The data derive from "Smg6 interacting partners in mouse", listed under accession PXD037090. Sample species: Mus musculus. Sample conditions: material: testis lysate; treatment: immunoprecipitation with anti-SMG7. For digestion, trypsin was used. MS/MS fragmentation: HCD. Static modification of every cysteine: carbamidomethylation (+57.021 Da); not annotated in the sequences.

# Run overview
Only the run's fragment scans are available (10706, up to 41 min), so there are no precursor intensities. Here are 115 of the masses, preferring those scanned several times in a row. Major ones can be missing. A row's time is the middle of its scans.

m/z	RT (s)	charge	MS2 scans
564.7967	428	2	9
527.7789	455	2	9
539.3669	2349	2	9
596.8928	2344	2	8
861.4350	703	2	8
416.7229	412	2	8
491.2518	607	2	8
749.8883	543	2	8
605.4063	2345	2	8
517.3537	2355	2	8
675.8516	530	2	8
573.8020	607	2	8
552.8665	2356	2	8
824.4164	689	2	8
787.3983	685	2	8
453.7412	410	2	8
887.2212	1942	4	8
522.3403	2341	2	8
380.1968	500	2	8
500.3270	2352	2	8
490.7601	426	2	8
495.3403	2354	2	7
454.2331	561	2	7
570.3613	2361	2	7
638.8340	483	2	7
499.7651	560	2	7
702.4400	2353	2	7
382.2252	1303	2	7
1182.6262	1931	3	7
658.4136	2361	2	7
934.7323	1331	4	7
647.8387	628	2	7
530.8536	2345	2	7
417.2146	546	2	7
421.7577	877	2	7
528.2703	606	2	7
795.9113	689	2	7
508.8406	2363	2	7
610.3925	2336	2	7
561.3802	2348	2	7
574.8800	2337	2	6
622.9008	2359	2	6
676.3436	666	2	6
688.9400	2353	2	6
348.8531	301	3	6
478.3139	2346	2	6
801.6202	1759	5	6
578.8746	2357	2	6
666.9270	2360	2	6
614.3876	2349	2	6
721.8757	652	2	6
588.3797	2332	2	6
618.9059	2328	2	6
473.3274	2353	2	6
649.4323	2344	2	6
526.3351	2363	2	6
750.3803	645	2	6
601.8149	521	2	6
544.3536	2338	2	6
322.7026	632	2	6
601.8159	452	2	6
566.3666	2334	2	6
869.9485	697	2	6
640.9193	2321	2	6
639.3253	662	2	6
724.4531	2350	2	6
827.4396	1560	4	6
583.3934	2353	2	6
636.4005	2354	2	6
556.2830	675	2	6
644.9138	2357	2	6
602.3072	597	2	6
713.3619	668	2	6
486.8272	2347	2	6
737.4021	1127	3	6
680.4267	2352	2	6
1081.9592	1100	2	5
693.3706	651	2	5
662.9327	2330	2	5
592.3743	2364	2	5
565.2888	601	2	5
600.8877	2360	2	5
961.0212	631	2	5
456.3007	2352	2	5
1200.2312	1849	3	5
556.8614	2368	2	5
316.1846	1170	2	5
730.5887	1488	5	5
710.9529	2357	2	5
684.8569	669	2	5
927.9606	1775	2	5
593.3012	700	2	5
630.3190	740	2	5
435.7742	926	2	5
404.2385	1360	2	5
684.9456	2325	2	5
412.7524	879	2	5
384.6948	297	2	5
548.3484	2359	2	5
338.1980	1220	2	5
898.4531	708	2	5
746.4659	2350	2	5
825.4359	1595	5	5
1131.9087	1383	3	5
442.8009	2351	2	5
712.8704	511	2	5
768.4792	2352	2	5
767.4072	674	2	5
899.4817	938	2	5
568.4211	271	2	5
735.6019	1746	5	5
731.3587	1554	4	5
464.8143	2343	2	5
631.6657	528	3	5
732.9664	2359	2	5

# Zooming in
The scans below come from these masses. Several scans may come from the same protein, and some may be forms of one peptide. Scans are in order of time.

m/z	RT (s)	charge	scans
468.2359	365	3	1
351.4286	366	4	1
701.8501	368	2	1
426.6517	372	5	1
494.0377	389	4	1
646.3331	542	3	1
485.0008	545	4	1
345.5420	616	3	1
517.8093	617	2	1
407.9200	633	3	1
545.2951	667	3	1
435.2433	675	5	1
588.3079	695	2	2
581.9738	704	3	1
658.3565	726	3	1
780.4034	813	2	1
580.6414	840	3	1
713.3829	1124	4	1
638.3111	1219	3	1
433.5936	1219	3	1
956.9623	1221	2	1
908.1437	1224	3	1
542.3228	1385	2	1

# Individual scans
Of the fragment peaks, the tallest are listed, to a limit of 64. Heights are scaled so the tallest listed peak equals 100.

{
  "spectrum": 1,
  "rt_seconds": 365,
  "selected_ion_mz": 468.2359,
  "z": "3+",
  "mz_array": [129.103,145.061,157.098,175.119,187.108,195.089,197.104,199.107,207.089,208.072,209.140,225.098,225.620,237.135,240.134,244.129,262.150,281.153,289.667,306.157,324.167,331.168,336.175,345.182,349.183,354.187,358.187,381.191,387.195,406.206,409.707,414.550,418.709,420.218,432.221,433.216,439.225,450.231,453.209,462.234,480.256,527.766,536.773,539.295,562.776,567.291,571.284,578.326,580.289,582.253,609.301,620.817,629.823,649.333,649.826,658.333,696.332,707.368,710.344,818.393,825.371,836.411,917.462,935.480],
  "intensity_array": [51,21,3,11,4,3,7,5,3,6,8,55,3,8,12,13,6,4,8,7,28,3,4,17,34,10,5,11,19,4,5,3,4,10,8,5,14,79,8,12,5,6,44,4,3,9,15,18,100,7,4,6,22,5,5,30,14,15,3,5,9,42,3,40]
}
Interpreted peaks: y1 = 175.119 | y2 = 262.150 | y3 = 349.183 | y4 = 450.231 | y4++ = 225.620 | y5 = 578.326 | y5++ = 289.667 | y6 = 707.368 | y6++ = 354.187 | y7 = 836.411 | y7++ = 418.709 | y8 = 935.480 | y9++ = 536.773 | y10++ = 580.289 | y10+++ = 387.195 | y11++ = 629.823 | y11+++ = 420.218 | y12++ = 658.333 | y12+++ = 439.225 | b2 = 145.061 | b3 = 244.129 | b6 = 567.291 | b7 = 696.332 | b8 = 825.371 | b10++ = 527.766 | y4-H2O = 432.221 | y5-NH3++ = 281.153 | y6-H2O++ = 345.182 | y7-H2O = 818.393 | y7-H2O++ = 409.707 | y8-H2O = 917.462 | y11-H2O++ = 620.817 | y12-H2O++ = 649.333 | y12-NH3++ = 649.826 | a6 = 539.295 | p-H2O+++ = 462.234 | internal-GV-CO = 129.103 | internal-GV = 157.098 | internal-VS = 187.108 | internal-SH-CO = 197.104 | internal-SH-H2O = 207.089 | internal-HV-CO = 209.140 | internal-SH = 225.098 | internal-HV = 237.135 | internal-VSH-H2O = 306.157 | internal-VSH = 324.167 | internal-GVSH = 381.191 | internal-SHVE = 453.209
Match: SGVSHVEEKTSSR
Est. probability: 0.99
Next best: nothing close
Protein: RIKEN cDNA 4930407I10 gene (4930407I10Rik, D3Z5T8)

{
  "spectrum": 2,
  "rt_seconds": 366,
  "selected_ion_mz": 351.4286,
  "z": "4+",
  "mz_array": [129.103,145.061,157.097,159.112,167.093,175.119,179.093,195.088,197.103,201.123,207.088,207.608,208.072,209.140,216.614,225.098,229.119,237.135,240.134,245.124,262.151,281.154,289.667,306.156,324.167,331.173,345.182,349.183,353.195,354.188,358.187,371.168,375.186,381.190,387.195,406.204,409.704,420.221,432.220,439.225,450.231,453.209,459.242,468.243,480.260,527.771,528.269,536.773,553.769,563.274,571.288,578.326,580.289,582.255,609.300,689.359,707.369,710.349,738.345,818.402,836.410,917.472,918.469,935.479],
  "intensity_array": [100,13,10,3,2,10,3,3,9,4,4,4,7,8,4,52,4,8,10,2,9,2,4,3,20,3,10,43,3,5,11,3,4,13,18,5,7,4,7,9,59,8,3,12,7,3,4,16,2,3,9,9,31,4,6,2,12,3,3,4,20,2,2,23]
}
Same neutral mass as scan 1, in a different charge state and at about the same time. Shared peaks include that scan's y6++, y7, y8, y9++, y10++, y10+++, y11+++ and y12+++.
Interpreted peaks: y1 = 175.119 | y2 = 262.151 | y3 = 349.183 | y4 = 450.231 | y5 = 578.326 | y5++ = 289.667 | y6 = 707.369 | y6++ = 354.188 | y7 = 836.410 | y8 = 935.479 | y8++ = 468.243 | y9++ = 536.773 | y9+++ = 358.187 | y10++ = 580.289 | y10+++ = 387.195 | y11+++ = 420.221 | y12+++ = 439.225 | b2 = 145.061 | b11+++ = 381.190 | y2-NH3 = 245.124 | y3-H2O = 331.173 | y4-H2O = 432.220 | y4-H2O++ = 216.614 | y5-NH3++ = 281.154 | y6-H2O = 689.359 | y6-H2O++ = 345.182 | y7-H2O = 818.402 | y7-H2O++ = 409.704 | y8-H2O = 917.472 | y8-H2O++ = 459.242 | internal-GV-CO = 129.103 | internal-GV = 157.097 | internal-SH-CO = 197.103 | internal-VE-CO = 201.123 | internal-SH-H2O = 207.088 | internal-HV-CO = 209.140 | internal-SH = 225.098 | internal-VE = 229.119 | internal-HV = 237.135 | internal-VSH-H2O = 306.156 | internal-VSH = 324.167 | internal-SHVE = 453.209 | y8-H2O isotope = 918.469
Match: SGVSHVEEKTSSR
Est. probability: 0.99
Next best: nothing close
Protein: RIKEN cDNA 4930407I10 gene (4930407I10Rik, D3Z5T8)

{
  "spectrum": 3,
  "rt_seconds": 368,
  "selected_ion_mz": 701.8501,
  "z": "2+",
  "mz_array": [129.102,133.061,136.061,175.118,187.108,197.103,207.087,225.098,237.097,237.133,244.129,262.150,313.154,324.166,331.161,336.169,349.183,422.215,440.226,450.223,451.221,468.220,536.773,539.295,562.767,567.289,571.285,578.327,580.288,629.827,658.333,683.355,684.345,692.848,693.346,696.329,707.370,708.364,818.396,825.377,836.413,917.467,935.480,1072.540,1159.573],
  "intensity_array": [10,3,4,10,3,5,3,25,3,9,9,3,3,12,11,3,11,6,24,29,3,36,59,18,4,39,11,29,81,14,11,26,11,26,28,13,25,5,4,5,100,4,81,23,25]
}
Same neutral mass as scan 1, at another charge and at about the same time. The peaks in common include that scan's y5, y6, y7, y8, y9++, y10++, y11++ and y12++.
Interpreted peaks: y1 = 175.118 | y2 = 262.150 | y3 = 349.183 | y5 = 578.327 | y6 = 707.370 | y7 = 836.413 | y8 = 935.480 | y9 = 1072.540 | y9++ = 536.773 | y10 = 1159.573 | y10++ = 580.288 | y11++ = 629.827 | y12++ = 658.333 | b3 = 244.129 | b4 = 331.161 | b5 = 468.220 | b6 = 567.289 | b7 = 696.329 | b8 = 825.377 | b11++ = 571.285 | y7-H2O = 818.396 | y8-H2O = 917.467 | b4-H2O = 313.154 | b11-NH3++ = 562.767 | a5 = 440.226 | a6 = 539.295 | p-H2O++ = 692.848 | p-NH3++ = 693.346 | internal-VS = 187.108 | internal-SH-CO = 197.103 | internal-SH-H2O = 207.087 | internal-SH = 225.098 | internal-HV = 237.133 | internal-VSH = 324.166
Match: SGVSHVEEKTSSR
Est. probability: 0.99
Next best: nothing close
Protein: RIKEN cDNA 4930407I10 gene (4930407I10Rik, D3Z5T8)

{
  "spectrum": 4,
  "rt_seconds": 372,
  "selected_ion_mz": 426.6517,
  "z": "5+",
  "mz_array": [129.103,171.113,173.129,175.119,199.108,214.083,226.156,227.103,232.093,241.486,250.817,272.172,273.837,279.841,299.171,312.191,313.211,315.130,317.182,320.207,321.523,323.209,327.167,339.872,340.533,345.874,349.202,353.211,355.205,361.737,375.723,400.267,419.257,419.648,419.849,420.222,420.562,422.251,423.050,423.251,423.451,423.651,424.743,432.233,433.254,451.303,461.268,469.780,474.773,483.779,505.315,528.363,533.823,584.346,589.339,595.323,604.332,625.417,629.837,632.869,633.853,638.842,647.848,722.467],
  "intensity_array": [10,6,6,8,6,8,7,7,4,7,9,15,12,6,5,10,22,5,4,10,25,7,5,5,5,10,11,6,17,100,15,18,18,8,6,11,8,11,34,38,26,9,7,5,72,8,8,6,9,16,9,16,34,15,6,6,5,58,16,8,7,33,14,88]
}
Interpreted peaks: y1 = 175.119 | y2 = 272.172 | y3 = 400.267 | y4 = 528.363 | y5 = 625.417 | y6 = 722.467 | y6++ = 361.737 | y9++ = 505.315 | y10++ = 533.823 | y11++ = 584.346 | y12++ = 632.869 | y12+++ = 422.251 | b2 = 313.211 | b5++ = 320.207 | b7++ = 433.254 | b8+++ = 321.523 | b9+++ = 355.205 | b11++ = 604.332 | b12++ = 647.848 | b12+++ = 432.233 | b7-NH3++ = 424.743 | b11-H2O++ = 595.323 | b12-H2O++ = 638.842 | p-H2O^5 = 423.050 | p-NH3^5 = 423.251 | internal-PT-CO = 171.113 | internal-PT = 199.108 | internal-GSS-H2O = 214.083 | internal-KP = 226.156 | internal-PE = 227.103 | internal-GSS = 232.093 | internal-PPK = 323.209 | internal-PPKK = 451.303 | p-NH3^5 isotope = 423.451 | p-NH3^5 2nd isotope = 423.651
Match: RRPTKPEPTGSSIPPKKPR
Est. probability: 0.99
Next best: nothing close
Protein: RIKEN cDNA 4930407I10 gene (4930407I10Rik, D3Z5T8)

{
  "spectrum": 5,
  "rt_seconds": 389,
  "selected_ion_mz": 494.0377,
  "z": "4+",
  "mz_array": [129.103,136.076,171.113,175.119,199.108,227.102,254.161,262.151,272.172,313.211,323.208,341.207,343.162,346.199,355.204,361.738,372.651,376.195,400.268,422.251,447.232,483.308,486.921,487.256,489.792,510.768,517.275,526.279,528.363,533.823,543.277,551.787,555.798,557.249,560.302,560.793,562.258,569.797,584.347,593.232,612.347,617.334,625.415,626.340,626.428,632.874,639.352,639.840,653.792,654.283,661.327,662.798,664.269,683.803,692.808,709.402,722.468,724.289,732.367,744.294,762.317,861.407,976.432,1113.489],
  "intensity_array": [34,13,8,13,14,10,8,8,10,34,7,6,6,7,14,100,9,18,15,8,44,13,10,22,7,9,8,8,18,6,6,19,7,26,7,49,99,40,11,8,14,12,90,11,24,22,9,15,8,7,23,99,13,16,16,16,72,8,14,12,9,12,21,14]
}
Compared with scan 4, the neutral mass is about 156.10 Da lighter. Shared peaks include that scan's y4, y5, y6, y6++, y10++, y11++, y12++ and y12+++. Shifted by that mass, divided by the ion's charge: that scan's b11++ to 526.279 (b10++ here), b12++ to 569.797 (b11++ here).
Interpreted peaks: y1 = 175.119 | y2 = 272.172 | y3 = 400.268 | y4 = 528.363 | y5 = 625.415 | y5++ = 313.211 | y6 = 722.468 | y6++ = 361.738 | y10++ = 533.823 | y11++ = 584.347 | y12++ = 632.874 | y12+++ = 422.251 | b2 = 254.161 | b4 = 483.308 | b6 = 709.402 | b10++ = 526.279 | b11++ = 569.797 | b12++ = 626.340 | b6-H2O++ = 346.199 | b10-H2O++ = 517.275 | b11-H2O++ = 560.793 | b12-H2O++ = 617.334 | internal-PT-CO = 171.113 | internal-PT = 199.108 | internal-PE = 227.102 | internal-PPK = 323.208 | internal-PTGS = 343.162 | internal-PTGSSI = 543.277
Match: RPTKPEPTGSSIPPKKPR
Est. probability: 0.99
Next best: nothing close
Protein: RIKEN cDNA 4930407I10 gene (4930407I10Rik, D3Z5T8)

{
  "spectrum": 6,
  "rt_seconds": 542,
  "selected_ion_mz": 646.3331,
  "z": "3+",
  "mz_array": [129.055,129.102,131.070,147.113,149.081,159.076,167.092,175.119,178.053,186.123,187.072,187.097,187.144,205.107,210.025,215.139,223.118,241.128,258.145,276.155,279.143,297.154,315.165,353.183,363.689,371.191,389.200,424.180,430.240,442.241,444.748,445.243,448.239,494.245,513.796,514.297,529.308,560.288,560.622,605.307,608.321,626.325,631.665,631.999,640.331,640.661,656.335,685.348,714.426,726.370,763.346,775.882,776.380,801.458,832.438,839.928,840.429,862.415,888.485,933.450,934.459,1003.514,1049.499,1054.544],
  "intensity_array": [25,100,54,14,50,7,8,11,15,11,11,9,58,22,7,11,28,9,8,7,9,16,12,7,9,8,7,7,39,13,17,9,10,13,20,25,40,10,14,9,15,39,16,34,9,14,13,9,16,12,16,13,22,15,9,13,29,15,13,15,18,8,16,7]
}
Interpreted peaks: y1 = 175.119 | y4 = 430.240 | y5 = 529.308 | y7 = 714.426 | y8 = 801.458 | y9 = 888.485 | y9++ = 444.748 | y10 = 1003.514 | y13++ = 656.335 | b2 = 187.072 | b4 = 442.241 | b6 = 626.325 | b10 = 1049.499 | a2 = 159.076 | a3 = 258.145 | p-H2O+++ = 640.331 | p-NH3+++ = 640.661 | internal-PPND = 424.180
Match: DAVRPSPPNDSSGKVGPTR
Est. probability: 0.99
Next best: nothing close
Protein: RIKEN cDNA 4930407I10 gene (4930407I10Rik, D3Z5T8)

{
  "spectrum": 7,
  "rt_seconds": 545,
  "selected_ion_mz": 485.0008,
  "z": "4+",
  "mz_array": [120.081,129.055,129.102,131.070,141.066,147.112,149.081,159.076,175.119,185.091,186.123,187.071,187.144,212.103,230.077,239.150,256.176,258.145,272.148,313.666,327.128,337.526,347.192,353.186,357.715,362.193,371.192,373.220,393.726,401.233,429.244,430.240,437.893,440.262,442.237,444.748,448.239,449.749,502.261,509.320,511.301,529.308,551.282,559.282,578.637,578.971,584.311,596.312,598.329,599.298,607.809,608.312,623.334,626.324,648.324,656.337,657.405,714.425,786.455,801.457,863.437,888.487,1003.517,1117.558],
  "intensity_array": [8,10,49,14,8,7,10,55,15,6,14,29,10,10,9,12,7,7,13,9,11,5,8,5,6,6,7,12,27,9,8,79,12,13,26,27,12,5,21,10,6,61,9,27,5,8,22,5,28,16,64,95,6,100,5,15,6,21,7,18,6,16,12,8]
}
The same neutral mass as scan 6, at another charge and at about the same time. Recurring here: that scan's y4, y5, y7, y8, y9, y9++, y10 and y13++.
Interpreted peaks: y1 = 175.119 | y3 = 373.220 | y4 = 430.240 | y5 = 529.308 | y6 = 657.405 | y7 = 714.425 | y7++ = 357.715 | y8 = 801.457 | y8++ = 401.233 | y9 = 888.487 | y9++ = 444.748 | y10 = 1003.517 | y10++ = 502.261 | y11 = 1117.558 | y11++ = 559.282 | y12++ = 607.809 | y13++ = 656.337 | y13+++ = 437.893 | y17+++ = 584.311 | b2 = 187.071 | b4 = 442.237 | b6 = 626.324 | b6++ = 313.666 | b7++ = 362.193 | y5-H2O = 511.301 | y12-NH3++ = 599.298 | b6-H2O = 608.312 | b7-H2O++ = 353.186 | a2 = 159.076 | a3 = 258.145 | a6 = 598.329 | internal-PS = 185.091 | internal-GK = 186.123 | internal-PN = 212.103 | internal-ND = 230.077 | internal-VR = 256.176 | internal-PND = 327.128 | internal-VRPS = 440.262
Match: DAVRPSPPNDSSGKVGPTR
Est. probability: 0.99
Next best: nothing close
Protein: RIKEN cDNA 4930407I10 gene (4930407I10Rik, D3Z5T8)

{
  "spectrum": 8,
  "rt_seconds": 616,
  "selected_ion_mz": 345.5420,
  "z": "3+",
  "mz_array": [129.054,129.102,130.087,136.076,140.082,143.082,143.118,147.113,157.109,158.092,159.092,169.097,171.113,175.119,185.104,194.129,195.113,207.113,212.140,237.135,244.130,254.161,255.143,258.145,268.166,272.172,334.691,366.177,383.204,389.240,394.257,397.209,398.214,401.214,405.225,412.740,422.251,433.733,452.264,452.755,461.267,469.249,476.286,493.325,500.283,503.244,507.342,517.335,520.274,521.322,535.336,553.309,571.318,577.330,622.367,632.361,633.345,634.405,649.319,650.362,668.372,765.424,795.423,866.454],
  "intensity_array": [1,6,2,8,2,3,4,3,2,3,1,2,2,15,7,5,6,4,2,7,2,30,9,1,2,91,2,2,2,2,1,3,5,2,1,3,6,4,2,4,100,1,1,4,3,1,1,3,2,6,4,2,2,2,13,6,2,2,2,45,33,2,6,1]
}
Interpreted peaks: y1 = 175.119 | y2 = 272.172 | y3 = 401.214 | y4 = 500.283 | y5 = 571.318 | y6 = 668.372 | y6++ = 334.691 | y7++ = 412.740 | y8++ = 461.267 | b5 = 535.336 | b6 = 634.405 | y1-H2O = 157.109 | y1-NH3 = 158.092 | y2-H2O = 254.161 | y2-NH3 = 255.143 | y3-H2O = 383.204 | y5-H2O = 553.309 | y6-H2O = 650.362 | y8-H2O++ = 452.264 | y8-NH3++ = 452.755 | a5 = 507.342 | internal-PA = 169.097 | internal-PAV = 268.166 | internal-PAVE = 397.209 | internal-PRPA = 422.251 | internal-PRPAV = 521.322
Match: IPRPAVEPR
Est. probability: 0.99
Next best: nothing close
Protein: RIKEN cDNA 4930407I10 gene (4930407I10Rik, D3Z5T8)
Likely co-fragmented peptide: VAAYDKLEK (3+, m/z 346.19): y1 = 147.113 | b2 = 171.113 | y3 = 389.240 | y4 = 517.335 | y5 = 632.361 | y6 = 795.423

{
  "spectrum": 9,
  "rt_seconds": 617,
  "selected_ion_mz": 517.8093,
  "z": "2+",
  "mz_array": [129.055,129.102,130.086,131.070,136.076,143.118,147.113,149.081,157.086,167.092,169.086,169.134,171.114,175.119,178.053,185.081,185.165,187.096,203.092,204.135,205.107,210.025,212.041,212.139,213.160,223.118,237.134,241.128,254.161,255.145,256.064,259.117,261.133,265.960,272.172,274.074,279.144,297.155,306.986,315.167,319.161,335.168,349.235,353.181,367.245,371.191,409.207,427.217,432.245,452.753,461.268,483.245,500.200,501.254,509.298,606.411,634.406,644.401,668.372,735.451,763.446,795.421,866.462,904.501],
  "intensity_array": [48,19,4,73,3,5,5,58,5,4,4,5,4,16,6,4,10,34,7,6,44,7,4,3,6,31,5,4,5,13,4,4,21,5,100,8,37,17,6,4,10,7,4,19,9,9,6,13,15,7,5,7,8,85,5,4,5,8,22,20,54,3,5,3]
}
Same neutral mass as scan 8, at another charge and at about the same time. Recurring here: that scan's b6, y1, y2, y6 and y8++.
Interpreted peaks: y1 = 175.119 | y2 = 272.172 | y6 = 668.372 | y8++ = 461.268 | b3 = 367.245 | b6 = 634.406 | b7 = 763.446 | y2-H2O = 254.161 | y2-NH3 = 255.145 | y8-NH3 = 904.501 | y8-NH3++ = 452.753 | b3-H2O = 349.235 | a6 = 606.411 | a7 = 735.451 | p-NH3++ = 509.298
Match: IPRPAVEPR
Est. probability: 0.95
Next best: nothing close
Protein: RIKEN cDNA 4930407I10 gene (4930407I10Rik, D3Z5T8)

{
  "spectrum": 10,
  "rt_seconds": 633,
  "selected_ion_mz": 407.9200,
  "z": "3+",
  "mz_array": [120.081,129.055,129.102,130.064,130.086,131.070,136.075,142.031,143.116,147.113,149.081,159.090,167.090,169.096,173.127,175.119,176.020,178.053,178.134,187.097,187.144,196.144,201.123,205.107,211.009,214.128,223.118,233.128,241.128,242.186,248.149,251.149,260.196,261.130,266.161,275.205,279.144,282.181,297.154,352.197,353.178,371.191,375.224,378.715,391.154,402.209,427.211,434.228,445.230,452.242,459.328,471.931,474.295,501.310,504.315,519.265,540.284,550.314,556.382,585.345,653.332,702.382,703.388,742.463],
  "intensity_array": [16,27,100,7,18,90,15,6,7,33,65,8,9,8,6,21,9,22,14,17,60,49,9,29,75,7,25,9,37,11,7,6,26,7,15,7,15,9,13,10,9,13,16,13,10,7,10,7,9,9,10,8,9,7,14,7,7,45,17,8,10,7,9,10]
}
Interpreted peaks: y1 = 147.113 | y2 = 275.205 | y4 = 459.328 | y5 = 556.382 | y6 = 742.463 | y8++ = 504.315 | b3 = 352.197 | y1-H2O = 129.102 | y1-NH3 = 130.086 | a2 = 187.144 | immonium W = 159.090
Match: TLHKWPALKK
Est. probability: 0.99
Next best: nothing close
Protein: RIKEN cDNA 4930407I10 gene (4930407I10Rik, D3Z5T8)

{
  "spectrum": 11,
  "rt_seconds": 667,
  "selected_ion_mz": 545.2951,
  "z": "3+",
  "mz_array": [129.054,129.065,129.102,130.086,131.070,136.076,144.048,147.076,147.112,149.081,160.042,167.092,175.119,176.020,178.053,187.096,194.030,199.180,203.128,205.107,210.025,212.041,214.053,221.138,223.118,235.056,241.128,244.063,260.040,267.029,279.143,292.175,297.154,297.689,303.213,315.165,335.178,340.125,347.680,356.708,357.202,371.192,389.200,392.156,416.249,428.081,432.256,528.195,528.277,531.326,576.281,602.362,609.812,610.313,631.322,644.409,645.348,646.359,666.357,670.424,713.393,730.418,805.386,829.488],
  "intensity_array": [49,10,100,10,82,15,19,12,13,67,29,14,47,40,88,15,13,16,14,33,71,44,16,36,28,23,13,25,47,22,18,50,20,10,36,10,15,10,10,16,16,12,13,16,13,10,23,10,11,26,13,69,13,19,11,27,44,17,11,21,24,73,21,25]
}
Interpreted peaks: y1 = 175.119 | y2 = 303.213 | y3 = 432.256 | y4 = 531.326 | y5 = 602.362 | y6 = 730.418 | y7 = 829.488 | y10++ = 609.812 | y11++ = 666.357 | b4 = 416.249 | b5 = 576.281 | b7 = 805.386 | y6-NH3 = 713.393 | y6-H2O++ = 356.708 | y6-NH3++ = 357.202 | a2 = 147.076 | y10++ isotope = 610.313
Match: SSKLCTQVQAVEKR
Est. probability: 0.99
Next best: nothing close
Protein: RIKEN cDNA 4930407I10 gene (4930407I10Rik, D3Z5T8)

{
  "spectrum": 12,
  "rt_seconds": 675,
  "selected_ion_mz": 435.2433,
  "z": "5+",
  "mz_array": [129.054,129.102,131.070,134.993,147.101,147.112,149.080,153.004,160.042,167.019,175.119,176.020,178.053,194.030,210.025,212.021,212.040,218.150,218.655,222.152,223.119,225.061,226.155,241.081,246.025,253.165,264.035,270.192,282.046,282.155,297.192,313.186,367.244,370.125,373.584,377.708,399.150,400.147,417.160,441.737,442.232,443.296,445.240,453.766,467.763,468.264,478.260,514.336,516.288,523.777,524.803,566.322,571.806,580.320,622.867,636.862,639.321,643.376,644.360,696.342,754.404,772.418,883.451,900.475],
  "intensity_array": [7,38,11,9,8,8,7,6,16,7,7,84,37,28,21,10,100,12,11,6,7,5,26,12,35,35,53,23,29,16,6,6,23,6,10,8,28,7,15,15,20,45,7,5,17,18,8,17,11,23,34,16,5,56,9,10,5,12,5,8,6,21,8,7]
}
Interpreted peaks: y1 = 147.112 | y2 = 218.150 | y4 = 443.296 | y4++ = 222.152 | y5 = 514.336 | y6 = 643.376 | y7 = 772.418 | y8 = 900.475 | b2 = 270.192 | b3 = 367.244 | b9++ = 467.763 | b10++ = 516.288 | b11++ = 580.320 | b12++ = 636.862 | y1-H2O = 129.102 | y6-H2O++ = 313.186 | y7-H2O = 754.404 | y7-H2O++ = 377.708 | y8-NH3 = 883.451 | y8-H2O++ = 441.737 | y8-NH3++ = 442.232 | b2-NH3 = 253.165 | b3-H2O++ = 175.119 | b11-NH3++ = 571.806 | internal-APK = 297.192 | b9++ isotope = 468.264
Match: IRPPGGAREPQIQEEAPKAK
Est. probability: 0.99
Next best: nothing close
Protein: RIKEN cDNA 4930407I10 gene (4930407I10Rik, D3Z5T8)

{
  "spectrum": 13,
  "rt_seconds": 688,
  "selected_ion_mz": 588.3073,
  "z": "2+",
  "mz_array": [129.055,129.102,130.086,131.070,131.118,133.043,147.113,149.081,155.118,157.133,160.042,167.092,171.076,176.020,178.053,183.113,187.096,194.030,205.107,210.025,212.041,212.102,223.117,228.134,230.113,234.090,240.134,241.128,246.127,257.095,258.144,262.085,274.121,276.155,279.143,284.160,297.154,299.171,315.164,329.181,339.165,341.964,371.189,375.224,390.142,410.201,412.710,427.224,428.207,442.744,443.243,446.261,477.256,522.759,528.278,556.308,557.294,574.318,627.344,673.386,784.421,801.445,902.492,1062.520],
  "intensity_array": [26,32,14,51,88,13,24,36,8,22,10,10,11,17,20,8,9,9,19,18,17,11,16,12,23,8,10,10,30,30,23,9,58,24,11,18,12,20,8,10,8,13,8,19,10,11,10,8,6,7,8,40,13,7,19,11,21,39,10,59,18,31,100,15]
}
Interpreted peaks: y1 = 147.113 | y2 = 276.155 | y3 = 375.224 | y4 = 446.261 | y5 = 574.318 | y6 = 673.386 | y7 = 801.445 | y8 = 902.492 | y9 = 1062.520 | b2 = 274.121 | y1-H2O = 129.102 | y1-NH3 = 130.086 | y2-H2O = 258.144 | y5-H2O = 556.308 | y5-NH3 = 557.294 | y7-NH3 = 784.421 | y8-H2O++ = 442.744 | y9-H2O++ = 522.759 | a2 = 246.127 | internal-TQ-H2O = 212.102 | internal-QV = 228.134 | internal-TQ = 230.113 | internal-CT-CO = 234.090 | internal-CT = 262.085 | internal-VQA = 299.171 | internal-TQV = 329.181 | internal-CTQ = 390.142 | immonium C(cam) = 133.043 | y8-H2O++ isotope = 443.243
Match: LCTQVQAVEK
Est. probability: 0.99
Next best: nothing close
Protein: RIKEN cDNA 4930407I10 gene (4930407I10Rik, D3Z5T8)

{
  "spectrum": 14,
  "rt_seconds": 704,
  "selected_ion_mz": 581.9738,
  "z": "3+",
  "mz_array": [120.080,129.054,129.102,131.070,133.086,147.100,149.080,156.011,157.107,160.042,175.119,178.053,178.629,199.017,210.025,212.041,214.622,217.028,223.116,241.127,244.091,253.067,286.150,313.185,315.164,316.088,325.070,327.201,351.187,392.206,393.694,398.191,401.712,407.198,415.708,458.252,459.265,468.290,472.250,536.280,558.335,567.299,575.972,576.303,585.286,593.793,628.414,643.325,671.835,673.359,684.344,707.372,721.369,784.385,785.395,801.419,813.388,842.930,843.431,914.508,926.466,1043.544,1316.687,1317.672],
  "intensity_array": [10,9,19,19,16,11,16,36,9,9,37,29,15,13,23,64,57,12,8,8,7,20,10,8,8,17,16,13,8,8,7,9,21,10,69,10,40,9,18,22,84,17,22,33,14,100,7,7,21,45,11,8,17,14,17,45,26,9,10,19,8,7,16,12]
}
Interpreted peaks: y1 = 175.119 | y4 = 459.265 | y5 = 558.335 | y6 = 673.359 | y7 = 801.419 | y8 = 914.508 | y9 = 1043.544 | y12 = 1316.687 | b2++ = 157.107 | b3++ = 214.622 | b6++ = 351.187 | b7++ = 415.708 | b8++ = 472.250 | b9++ = 536.280 | b10++ = 593.793 | b11++ = 643.325 | b12++ = 671.835 | b13++ = 721.369 | b14++ = 785.395 | y2-NH3 = 286.150 | y7-NH3 = 784.385 | y7-H2O++ = 392.206 | b6-NH3 = 684.344 | b7-NH3 = 813.388 | b7-NH3++ = 407.198 | b8-NH3 = 926.466 | b10-NH3++ = 585.286 | p-H2O+++ = 575.972 | p-NH3+++ = 576.303 | internal-QD = 244.091
Match: RRDTATEIQDVGVQR
Est. probability: 0.99
Next best: nothing close
Protein: RIKEN cDNA 4930407I10 gene (4930407I10Rik, D3Z5T8)

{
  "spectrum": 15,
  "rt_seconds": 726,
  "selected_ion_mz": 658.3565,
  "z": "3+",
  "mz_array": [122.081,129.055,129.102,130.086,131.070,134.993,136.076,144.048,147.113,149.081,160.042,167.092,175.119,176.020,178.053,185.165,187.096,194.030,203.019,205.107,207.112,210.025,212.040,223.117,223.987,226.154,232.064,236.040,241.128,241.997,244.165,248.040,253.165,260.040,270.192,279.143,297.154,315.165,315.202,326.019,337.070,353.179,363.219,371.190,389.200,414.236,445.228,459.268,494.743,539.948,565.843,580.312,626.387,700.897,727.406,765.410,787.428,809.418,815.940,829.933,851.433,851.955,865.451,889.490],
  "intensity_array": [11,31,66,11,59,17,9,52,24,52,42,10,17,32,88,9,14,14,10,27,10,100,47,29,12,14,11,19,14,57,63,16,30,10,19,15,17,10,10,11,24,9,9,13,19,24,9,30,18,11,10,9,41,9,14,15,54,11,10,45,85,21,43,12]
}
Against scan 12, the neutral mass is about 199.13 Da lighter. Shared peaks include scan 12's b2 and y1. Shifted by that mass: that scan's y4 to 244.165 (y2 here), y5 to 315.202 (y3 here).
Interpreted peaks: y1 = 147.113 | y2 = 244.165 | y3 = 315.202 | b2 = 270.192 | b13++ = 700.897 | b14++ = 765.410 | b15++ = 829.933 | b16++ = 865.451 | y1-H2O = 129.102 | y1-NH3 = 130.086 | y2-H2O = 226.154 | b2-NH3 = 253.165 | b3-H2O++ = 175.119
Match: IRPPGGAREPQIQEEAPK
Est. probability: 0.90
Next best: nothing close
Protein: RIKEN cDNA 4930407I10 gene (4930407I10Rik, D3Z5T8)

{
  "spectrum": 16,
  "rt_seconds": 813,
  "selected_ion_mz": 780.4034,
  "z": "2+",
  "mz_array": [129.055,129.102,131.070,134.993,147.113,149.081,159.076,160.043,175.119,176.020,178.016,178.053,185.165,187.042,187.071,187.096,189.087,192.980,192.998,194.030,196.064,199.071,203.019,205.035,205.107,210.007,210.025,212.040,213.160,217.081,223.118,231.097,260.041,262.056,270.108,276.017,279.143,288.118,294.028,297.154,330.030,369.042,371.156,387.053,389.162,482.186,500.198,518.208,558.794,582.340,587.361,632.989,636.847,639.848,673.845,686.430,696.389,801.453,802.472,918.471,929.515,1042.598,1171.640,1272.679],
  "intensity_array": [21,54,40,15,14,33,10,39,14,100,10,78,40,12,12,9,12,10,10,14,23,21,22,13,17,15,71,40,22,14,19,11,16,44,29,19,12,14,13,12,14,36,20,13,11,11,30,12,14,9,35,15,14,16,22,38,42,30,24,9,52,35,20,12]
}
Interpreted peaks: y1 = 147.113 | y5 = 587.361 | y6 = 686.430 | y7 = 801.453 | y8 = 929.515 | y9 = 1042.598 | y10 = 1171.640 | y11 = 1272.679 | y11++ = 636.847 | b2 = 217.081 | b3 = 288.118 | b4 = 389.162 | b5 = 518.208 | y1-H2O = 129.102 | b2-H2O = 199.071 | b3-H2O = 270.108 | b4-H2O = 371.156 | b5-H2O = 500.198 | a2 = 189.087
Match: DTATEIQDVGVQRK
Est. probability: 0.99
Next best: nothing close
Protein: RIKEN cDNA 4930407I10 gene (4930407I10Rik, D3Z5T8)

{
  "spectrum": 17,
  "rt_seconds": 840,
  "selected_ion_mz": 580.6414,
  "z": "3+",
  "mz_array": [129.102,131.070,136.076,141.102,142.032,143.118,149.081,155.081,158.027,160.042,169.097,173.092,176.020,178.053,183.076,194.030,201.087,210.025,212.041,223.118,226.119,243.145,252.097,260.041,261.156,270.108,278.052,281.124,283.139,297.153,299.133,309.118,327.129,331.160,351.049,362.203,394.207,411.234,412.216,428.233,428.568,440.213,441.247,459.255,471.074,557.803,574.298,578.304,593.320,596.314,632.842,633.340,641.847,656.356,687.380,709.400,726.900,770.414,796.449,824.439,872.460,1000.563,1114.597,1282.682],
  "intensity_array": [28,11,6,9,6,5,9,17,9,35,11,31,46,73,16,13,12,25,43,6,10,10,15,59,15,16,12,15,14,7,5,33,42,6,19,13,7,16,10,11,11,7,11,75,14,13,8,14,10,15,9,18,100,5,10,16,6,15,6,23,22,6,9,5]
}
Interpreted peaks: y3 = 261.156 | y4 = 362.203 | y5 = 459.255 | y6 = 596.314 | y7 = 709.400 | y8 = 872.460 | y9 = 1000.563 | y10 = 1114.597 | y10++ = 557.803 | y11++ = 593.320 | y12 = 1282.682 | y12++ = 641.847 | y14++ = 726.900 | y15++ = 770.414 | b2 = 201.087 | y1-H2O = 129.102 | y3-H2O = 243.145 | y5-H2O = 441.247 | y6-H2O = 578.304 | y12-H2O++ = 632.842 | y12-NH3++ = 633.340 | b2-H2O = 183.076 | b3-H2O = 270.108 | b4-H2O = 327.129 | b5-H2O = 440.213 | a2 = 173.092 | internal-PA-CO = 141.102 | internal-PA = 169.097 | internal-PAN = 283.139 | internal-PANK = 411.234 | internal-PANKY = 574.298 | internal-PANKYL = 687.380 | immonium Y = 136.076
Match: EASGLPANKYLHPTGGK
Est. probability: 0.99
Next best: nothing close
Protein: RIKEN cDNA 4930407I10 gene (4930407I10Rik, D3Z5T8)

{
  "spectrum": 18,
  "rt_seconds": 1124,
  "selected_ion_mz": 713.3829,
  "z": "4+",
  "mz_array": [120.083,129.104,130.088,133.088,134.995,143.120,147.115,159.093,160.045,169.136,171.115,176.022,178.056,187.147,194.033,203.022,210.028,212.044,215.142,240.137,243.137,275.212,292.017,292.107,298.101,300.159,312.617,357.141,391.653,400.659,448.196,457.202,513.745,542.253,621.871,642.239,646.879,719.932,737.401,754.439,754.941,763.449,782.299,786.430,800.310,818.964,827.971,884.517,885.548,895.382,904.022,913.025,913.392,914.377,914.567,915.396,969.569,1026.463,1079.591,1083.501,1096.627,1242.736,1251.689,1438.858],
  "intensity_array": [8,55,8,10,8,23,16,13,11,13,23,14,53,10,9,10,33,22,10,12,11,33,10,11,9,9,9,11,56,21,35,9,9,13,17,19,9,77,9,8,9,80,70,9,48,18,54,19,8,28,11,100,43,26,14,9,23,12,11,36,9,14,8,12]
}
Interpreted peaks: y1 = 147.115 | y2 = 275.212 | y11 = 1242.736 | y11++ = 621.871 | y13 = 1438.858 | y13++ = 719.932 | y14++ = 763.449 | y15++ = 827.971 | y16++ = 884.517 | y17++ = 913.025 | y18++ = 969.569 | b2 = 298.101 | b5 = 642.239 | b6++ = 357.141 | b7 = 800.310 | b7++ = 400.659 | b8 = 913.392 | b8++ = 457.202 | b9++ = 513.745 | b10 = 1083.501 | b10++ = 542.253 | y1-H2O = 129.104 | y1-NH3 = 130.088 | y14-H2O++ = 754.439 | y14-NH3++ = 754.941 | y15-H2O++ = 818.964 | y17-H2O++ = 904.022 | y21-NH3++ = 1096.627 | b5-H2O++ = 312.617 | b7-H2O = 782.299 | b7-H2O++ = 391.653 | b8-H2O = 895.382 | b8-H2O++ = 448.196 | internal-LG-CO = 143.120 | internal-LG = 171.115 | internal-LE-CO = 215.142 | internal-LE = 243.137 | internal-GLE = 300.159
Match: HCESQASLLGLESPVGTQSRPVLEKK
Est. probability: 0.90
Next best: nothing close
Protein: RIKEN cDNA 4930407I10 gene (4930407I10Rik, D3Z5T8)

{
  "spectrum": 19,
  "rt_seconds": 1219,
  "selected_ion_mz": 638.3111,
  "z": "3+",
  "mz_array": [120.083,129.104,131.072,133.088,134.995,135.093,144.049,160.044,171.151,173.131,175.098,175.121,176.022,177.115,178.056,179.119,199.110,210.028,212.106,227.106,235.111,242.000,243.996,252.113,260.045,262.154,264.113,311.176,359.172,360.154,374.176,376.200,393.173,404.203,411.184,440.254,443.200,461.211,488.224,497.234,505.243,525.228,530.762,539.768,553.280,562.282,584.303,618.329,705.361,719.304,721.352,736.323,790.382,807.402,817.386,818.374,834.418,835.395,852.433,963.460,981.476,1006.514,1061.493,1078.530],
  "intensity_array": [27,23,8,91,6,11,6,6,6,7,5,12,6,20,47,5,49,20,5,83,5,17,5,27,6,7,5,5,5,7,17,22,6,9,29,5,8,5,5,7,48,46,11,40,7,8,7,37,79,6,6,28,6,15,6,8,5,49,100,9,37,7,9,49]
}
Interpreted peaks: y1 = 175.121 | y2 = 262.154 | y3 = 376.200 | y4 = 505.243 | y5 = 618.329 | y6 = 705.361 | y7 = 852.433 | y8 = 981.476 | y9 = 1078.530 | y9++ = 539.768 | b3 = 411.184 | b4 = 525.228 | b7 = 736.323 | b8 = 835.395 | b10 = 1061.493 | y3-NH3 = 359.172 | y7-H2O = 834.418 | y8-H2O = 963.460 | y9-H2O++ = 530.762 | b3-H2O = 393.173 | b7-NH3 = 719.304 | b7-NH3++ = 360.154 | b8-H2O = 817.386 | b8-NH3 = 818.374 | a4 = 497.234 | a8 = 807.402 | internal-PE-CO = 199.110 | internal-NP = 212.106 | internal-PE = 227.106 | internal-FS = 235.111 | internal-HN = 252.113 | internal-PGGV = 311.176 | internal-PEF = 374.176 | internal-PEFS = 461.211 | immonium F = 120.083
Match: SWHNPGGVPEFSIENSR
Est. probability: 0.90
Next best: nothing close
Protein: RIKEN cDNA 4930407I10 gene (4930407I10Rik, D3Z5T8)

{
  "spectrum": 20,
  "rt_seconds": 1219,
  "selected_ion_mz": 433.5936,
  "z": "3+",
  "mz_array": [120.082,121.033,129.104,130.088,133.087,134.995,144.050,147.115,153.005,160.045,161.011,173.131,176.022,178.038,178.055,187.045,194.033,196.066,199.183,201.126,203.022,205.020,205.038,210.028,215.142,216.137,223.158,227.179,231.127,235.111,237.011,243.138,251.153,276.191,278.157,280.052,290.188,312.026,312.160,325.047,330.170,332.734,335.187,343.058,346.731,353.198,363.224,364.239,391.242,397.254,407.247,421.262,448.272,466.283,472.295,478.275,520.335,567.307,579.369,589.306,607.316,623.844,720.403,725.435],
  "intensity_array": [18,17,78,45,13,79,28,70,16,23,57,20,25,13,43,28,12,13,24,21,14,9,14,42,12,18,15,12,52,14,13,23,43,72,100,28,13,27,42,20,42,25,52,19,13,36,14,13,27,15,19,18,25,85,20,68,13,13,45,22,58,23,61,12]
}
Interpreted peaks: y1 = 147.115 | y2 = 278.157 | y3 = 391.242 | y4 = 478.275 | y5 = 607.316 | y6 = 720.403 | b2 = 216.137 | b3 = 353.198 | b4 = 466.283 | b5 = 579.369 | b5++ = 290.188 | b6++ = 346.731 | y1-H2O = 129.104 | y1-NH3 = 130.088 | y4-NH3++ = 231.127 | y5-H2O = 589.306 | b3-H2O = 335.187 | b4-H2O = 448.272 | internal-SL-CO = 173.131 | internal-LL-CO = 199.183 | internal-SL = 201.126 | internal-LE-CO = 215.142 | internal-HL-CO = 223.158 | internal-LL = 227.179 | internal-LE = 243.138 | internal-HL = 251.153 | internal-LES-H2O = 312.160 | internal-LES = 330.170 | internal-HLL = 364.239
Match: SKHLLLESLMK
Est. probability: 0.90
Next best: nothing close
Protein: RIKEN cDNA 4930407I10 gene (4930407I10Rik, D3Z5T8)

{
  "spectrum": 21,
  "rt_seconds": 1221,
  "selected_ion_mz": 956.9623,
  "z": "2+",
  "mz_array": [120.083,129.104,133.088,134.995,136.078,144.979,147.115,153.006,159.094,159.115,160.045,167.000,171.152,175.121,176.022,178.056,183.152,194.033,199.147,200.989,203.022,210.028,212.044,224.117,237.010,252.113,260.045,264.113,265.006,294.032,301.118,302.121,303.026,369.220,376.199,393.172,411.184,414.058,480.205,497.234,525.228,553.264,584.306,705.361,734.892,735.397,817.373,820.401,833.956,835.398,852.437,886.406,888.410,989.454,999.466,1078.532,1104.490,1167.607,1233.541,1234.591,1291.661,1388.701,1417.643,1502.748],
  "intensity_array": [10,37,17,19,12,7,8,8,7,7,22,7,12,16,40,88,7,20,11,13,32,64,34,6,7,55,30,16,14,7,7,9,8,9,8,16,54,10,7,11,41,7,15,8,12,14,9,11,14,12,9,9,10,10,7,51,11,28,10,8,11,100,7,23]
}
Same neutral mass as scan 19, at another charge and at about the same time. The peaks in common include scan 19's b3, b4, b8, y1, y3, y6, y7 and y9.
Interpreted peaks: y1 = 175.121 | y3 = 376.199 | y6 = 705.361 | y7 = 852.437 | y9 = 1078.532 | y12 = 1291.661 | y13 = 1388.701 | y14 = 1502.748 | y15++ = 820.401 | b3 = 411.184 | b4 = 525.228 | b8 = 835.398 | b3-H2O = 393.172 | a4 = 497.234 | immonium F = 120.083 | immonium W = 159.094
Match: SWHNPGGVPEFSIENSR
Est. probability: 0.90
Next best: nothing close
Protein: RIKEN cDNA 4930407I10 gene (4930407I10Rik, D3Z5T8)

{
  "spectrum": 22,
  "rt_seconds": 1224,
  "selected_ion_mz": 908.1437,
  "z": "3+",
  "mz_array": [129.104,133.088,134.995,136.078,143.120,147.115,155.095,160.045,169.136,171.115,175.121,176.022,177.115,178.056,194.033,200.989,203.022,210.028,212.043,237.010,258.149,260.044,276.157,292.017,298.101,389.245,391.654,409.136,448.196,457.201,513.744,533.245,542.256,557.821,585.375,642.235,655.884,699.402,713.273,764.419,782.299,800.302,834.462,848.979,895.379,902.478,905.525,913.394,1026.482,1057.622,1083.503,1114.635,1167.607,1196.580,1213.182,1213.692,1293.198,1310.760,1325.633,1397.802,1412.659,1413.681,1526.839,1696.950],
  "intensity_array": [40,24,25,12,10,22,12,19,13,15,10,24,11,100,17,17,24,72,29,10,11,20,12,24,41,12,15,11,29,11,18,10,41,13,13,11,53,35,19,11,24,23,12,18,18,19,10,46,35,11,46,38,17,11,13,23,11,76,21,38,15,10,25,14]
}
Relative to scan 18, the neutral mass is about 128.09 Da lighter. The peaks in common include that scan's b5, b7, b8, b8++, b9++, b10, b10++ and y1. Shifted by that mass, divided by the ion's charge: scan 18's y11 to 1114.635 (y10 here), y11++ to 557.821 (y10++ here), y13 to 1310.760 (y12 here), y13++ to 655.884 (y12++ here), y14++ to 699.402 (y13++ here).
Interpreted peaks: y1 = 147.115 | y2 = 276.157 | y3 = 389.245 | y9 = 1057.622 | y10 = 1114.635 | y10++ = 557.821 | y12 = 1310.760 | y12++ = 655.884 | y13 = 1397.802 | y13++ = 699.402 | y14 = 1526.839 | y16 = 1696.950 | y16++ = 848.979 | y17++ = 905.525 | b2 = 298.101 | b5 = 642.235 | b6 = 713.273 | b7 = 800.302 | b8 = 913.394 | b8++ = 457.201 | b9 = 1026.482 | b9++ = 513.744 | b10 = 1083.503 | b10++ = 542.256 | b11 = 1196.580 | b12 = 1325.633 | b13 = 1412.659 | y1-H2O = 129.104 | y2-H2O = 258.149 | b3-H2O = 409.136 | b7-H2O = 782.299 | b7-H2O++ = 391.654 | b8-H2O = 895.379 | b8-H2O++ = 448.196 | b10-H2O++ = 533.245 | internal-LG-CO = 143.120 | internal-LG = 171.115
Match: HCESQASLLGLESPVGTQSRPVLEK
Est. probability: 0.90
Next best: nothing close
Protein: RIKEN cDNA 4930407I10 gene (4930407I10Rik, D3Z5T8)

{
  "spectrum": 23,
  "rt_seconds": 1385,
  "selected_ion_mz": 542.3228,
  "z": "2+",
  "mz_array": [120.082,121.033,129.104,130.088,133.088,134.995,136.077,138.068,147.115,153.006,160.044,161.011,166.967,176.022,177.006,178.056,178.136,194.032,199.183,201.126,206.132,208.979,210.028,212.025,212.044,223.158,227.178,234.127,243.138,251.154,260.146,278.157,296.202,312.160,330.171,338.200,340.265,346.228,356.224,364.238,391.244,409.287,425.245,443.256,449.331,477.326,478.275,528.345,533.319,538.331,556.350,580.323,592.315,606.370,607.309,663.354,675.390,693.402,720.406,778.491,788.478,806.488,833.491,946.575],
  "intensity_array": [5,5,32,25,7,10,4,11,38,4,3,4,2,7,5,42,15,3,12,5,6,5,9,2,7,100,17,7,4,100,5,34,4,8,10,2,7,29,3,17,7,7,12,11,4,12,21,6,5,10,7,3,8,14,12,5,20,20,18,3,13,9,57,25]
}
Against scan 20, the neutral mass is about 215.13 Da lighter. Recurring here: that scan's y1, y2, y3, y4 and y6. Moved by the same mass: scan 20's b4 to 251.154 (b2 here), b5 to 364.238 (b3 here).
Interpreted peaks: y1 = 147.115 | y2 = 278.157 | y3 = 391.244 | y4 = 478.275 | y6 = 720.406 | y7 = 833.491 | y8 = 946.575 | b2 = 251.154 | b3 = 364.238 | b4 = 477.326 | b5 = 606.370 | b6 = 693.402 | b7 = 806.488 | y1-H2O = 129.104 | y1-NH3 = 130.088 | y2-H2O = 260.146 | b3-H2O = 346.228 | b6-H2O = 675.390 | b6-H2O++ = 338.200 | b7-H2O = 788.478 | a2 = 223.158 | a4 = 449.331 | a7 = 778.491 | p-H2O++ = 533.319 | internal-LL-CO = 199.183 | internal-SL = 201.126 | internal-LL = 227.178 | internal-LE = 243.138 | internal-LES-H2O = 312.160 | internal-LES = 330.171 | internal-LLL = 340.265 | internal-LLE = 356.224 | internal-LLES = 443.256
Match: HLLLESLMK
Est. probability: 0.90
Next best: nothing close
Protein: RIKEN cDNA 4930407I10 gene (4930407I10Rik, D3Z5T8)

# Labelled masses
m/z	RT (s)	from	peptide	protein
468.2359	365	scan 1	SGVSHVEEKTSSR	RIKEN cDNA 4930407I10 gene (D3Z5T8)
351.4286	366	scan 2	SGVSHVEEKTSSR	RIKEN cDNA 4930407I10 gene (D3Z5T8)
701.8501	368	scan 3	SGVSHVEEKTSSR	RIKEN cDNA 4930407I10 gene (D3Z5T8)
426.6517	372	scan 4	RRPTKPEPTGSSIPPKKPR	RIKEN cDNA 4930407I10 gene (D3Z5T8)
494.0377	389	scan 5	RPTKPEPTGSSIPPKKPR	RIKEN cDNA 4930407I10 gene (D3Z5T8)
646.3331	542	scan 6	DAVRPSPPNDSSGKVGPTR	RIKEN cDNA 4930407I10 gene (D3Z5T8)
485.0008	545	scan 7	DAVRPSPPNDSSGKVGPTR	RIKEN cDNA 4930407I10 gene (D3Z5T8)
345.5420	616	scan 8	IPRPAVEPR	RIKEN cDNA 4930407I10 gene (D3Z5T8)
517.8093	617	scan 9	IPRPAVEPR	RIKEN cDNA 4930407I10 gene (D3Z5T8)
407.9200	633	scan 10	TLHKWPALKK	RIKEN cDNA 4930407I10 gene (D3Z5T8)
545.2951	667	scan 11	SSKLCTQVQAVEKR	RIKEN cDNA 4930407I10 gene (D3Z5T8)
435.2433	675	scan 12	IRPPGGAREPQIQEEAPKAK	RIKEN cDNA 4930407I10 gene (D3Z5T8)
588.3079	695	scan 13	LCTQVQAVEK	RIKEN cDNA 4930407I10 gene (D3Z5T8)
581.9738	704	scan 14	RRDTATEIQDVGVQR	RIKEN cDNA 4930407I10 gene (D3Z5T8)
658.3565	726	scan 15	IRPPGGAREPQIQEEAPK	RIKEN cDNA 4930407I10 gene (D3Z5T8)
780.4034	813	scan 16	DTATEIQDVGVQRK	RIKEN cDNA 4930407I10 gene (D3Z5T8)
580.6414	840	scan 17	EASGLPANKYLHPTGGK	RIKEN cDNA 4930407I10 gene (D3Z5T8)
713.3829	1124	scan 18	HCESQASLLGLESPVGTQSRPVLEKK	RIKEN cDNA 4930407I10 gene (D3Z5T8)
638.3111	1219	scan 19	SWHNPGGVPEFSIENSR	RIKEN cDNA 4930407I10 gene (D3Z5T8)
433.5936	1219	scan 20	SKHLLLESLMK	RIKEN cDNA 4930407I10 gene (D3Z5T8)
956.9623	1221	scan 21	SWHNPGGVPEFSIENSR	RIKEN cDNA 4930407I10 gene (D3Z5T8)
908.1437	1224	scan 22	HCESQASLLGLESPVGTQSRPVLEK	RIKEN cDNA 4930407I10 gene (D3Z5T8)
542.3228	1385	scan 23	HLLLESLMK	RIKEN cDNA 4930407I10 gene (D3Z5T8)

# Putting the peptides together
- Scans 1, 2, 3, 4, 5, 6, 7, 8, 9, 10, 11, 12, 13, 14, 15, 16, 17, 18, 19, 20, 21, 22 and 23: 18 peptides of RIKEN cDNA 4930407I10 gene (4930407I10Rik, D3Z5T8). These scans cover residues 957-972, 996-1014, 1136-1156, 1208-1265, 1267-1286, 1292-1317, 1324-1336 and 1357-1373 of its 1512 residues.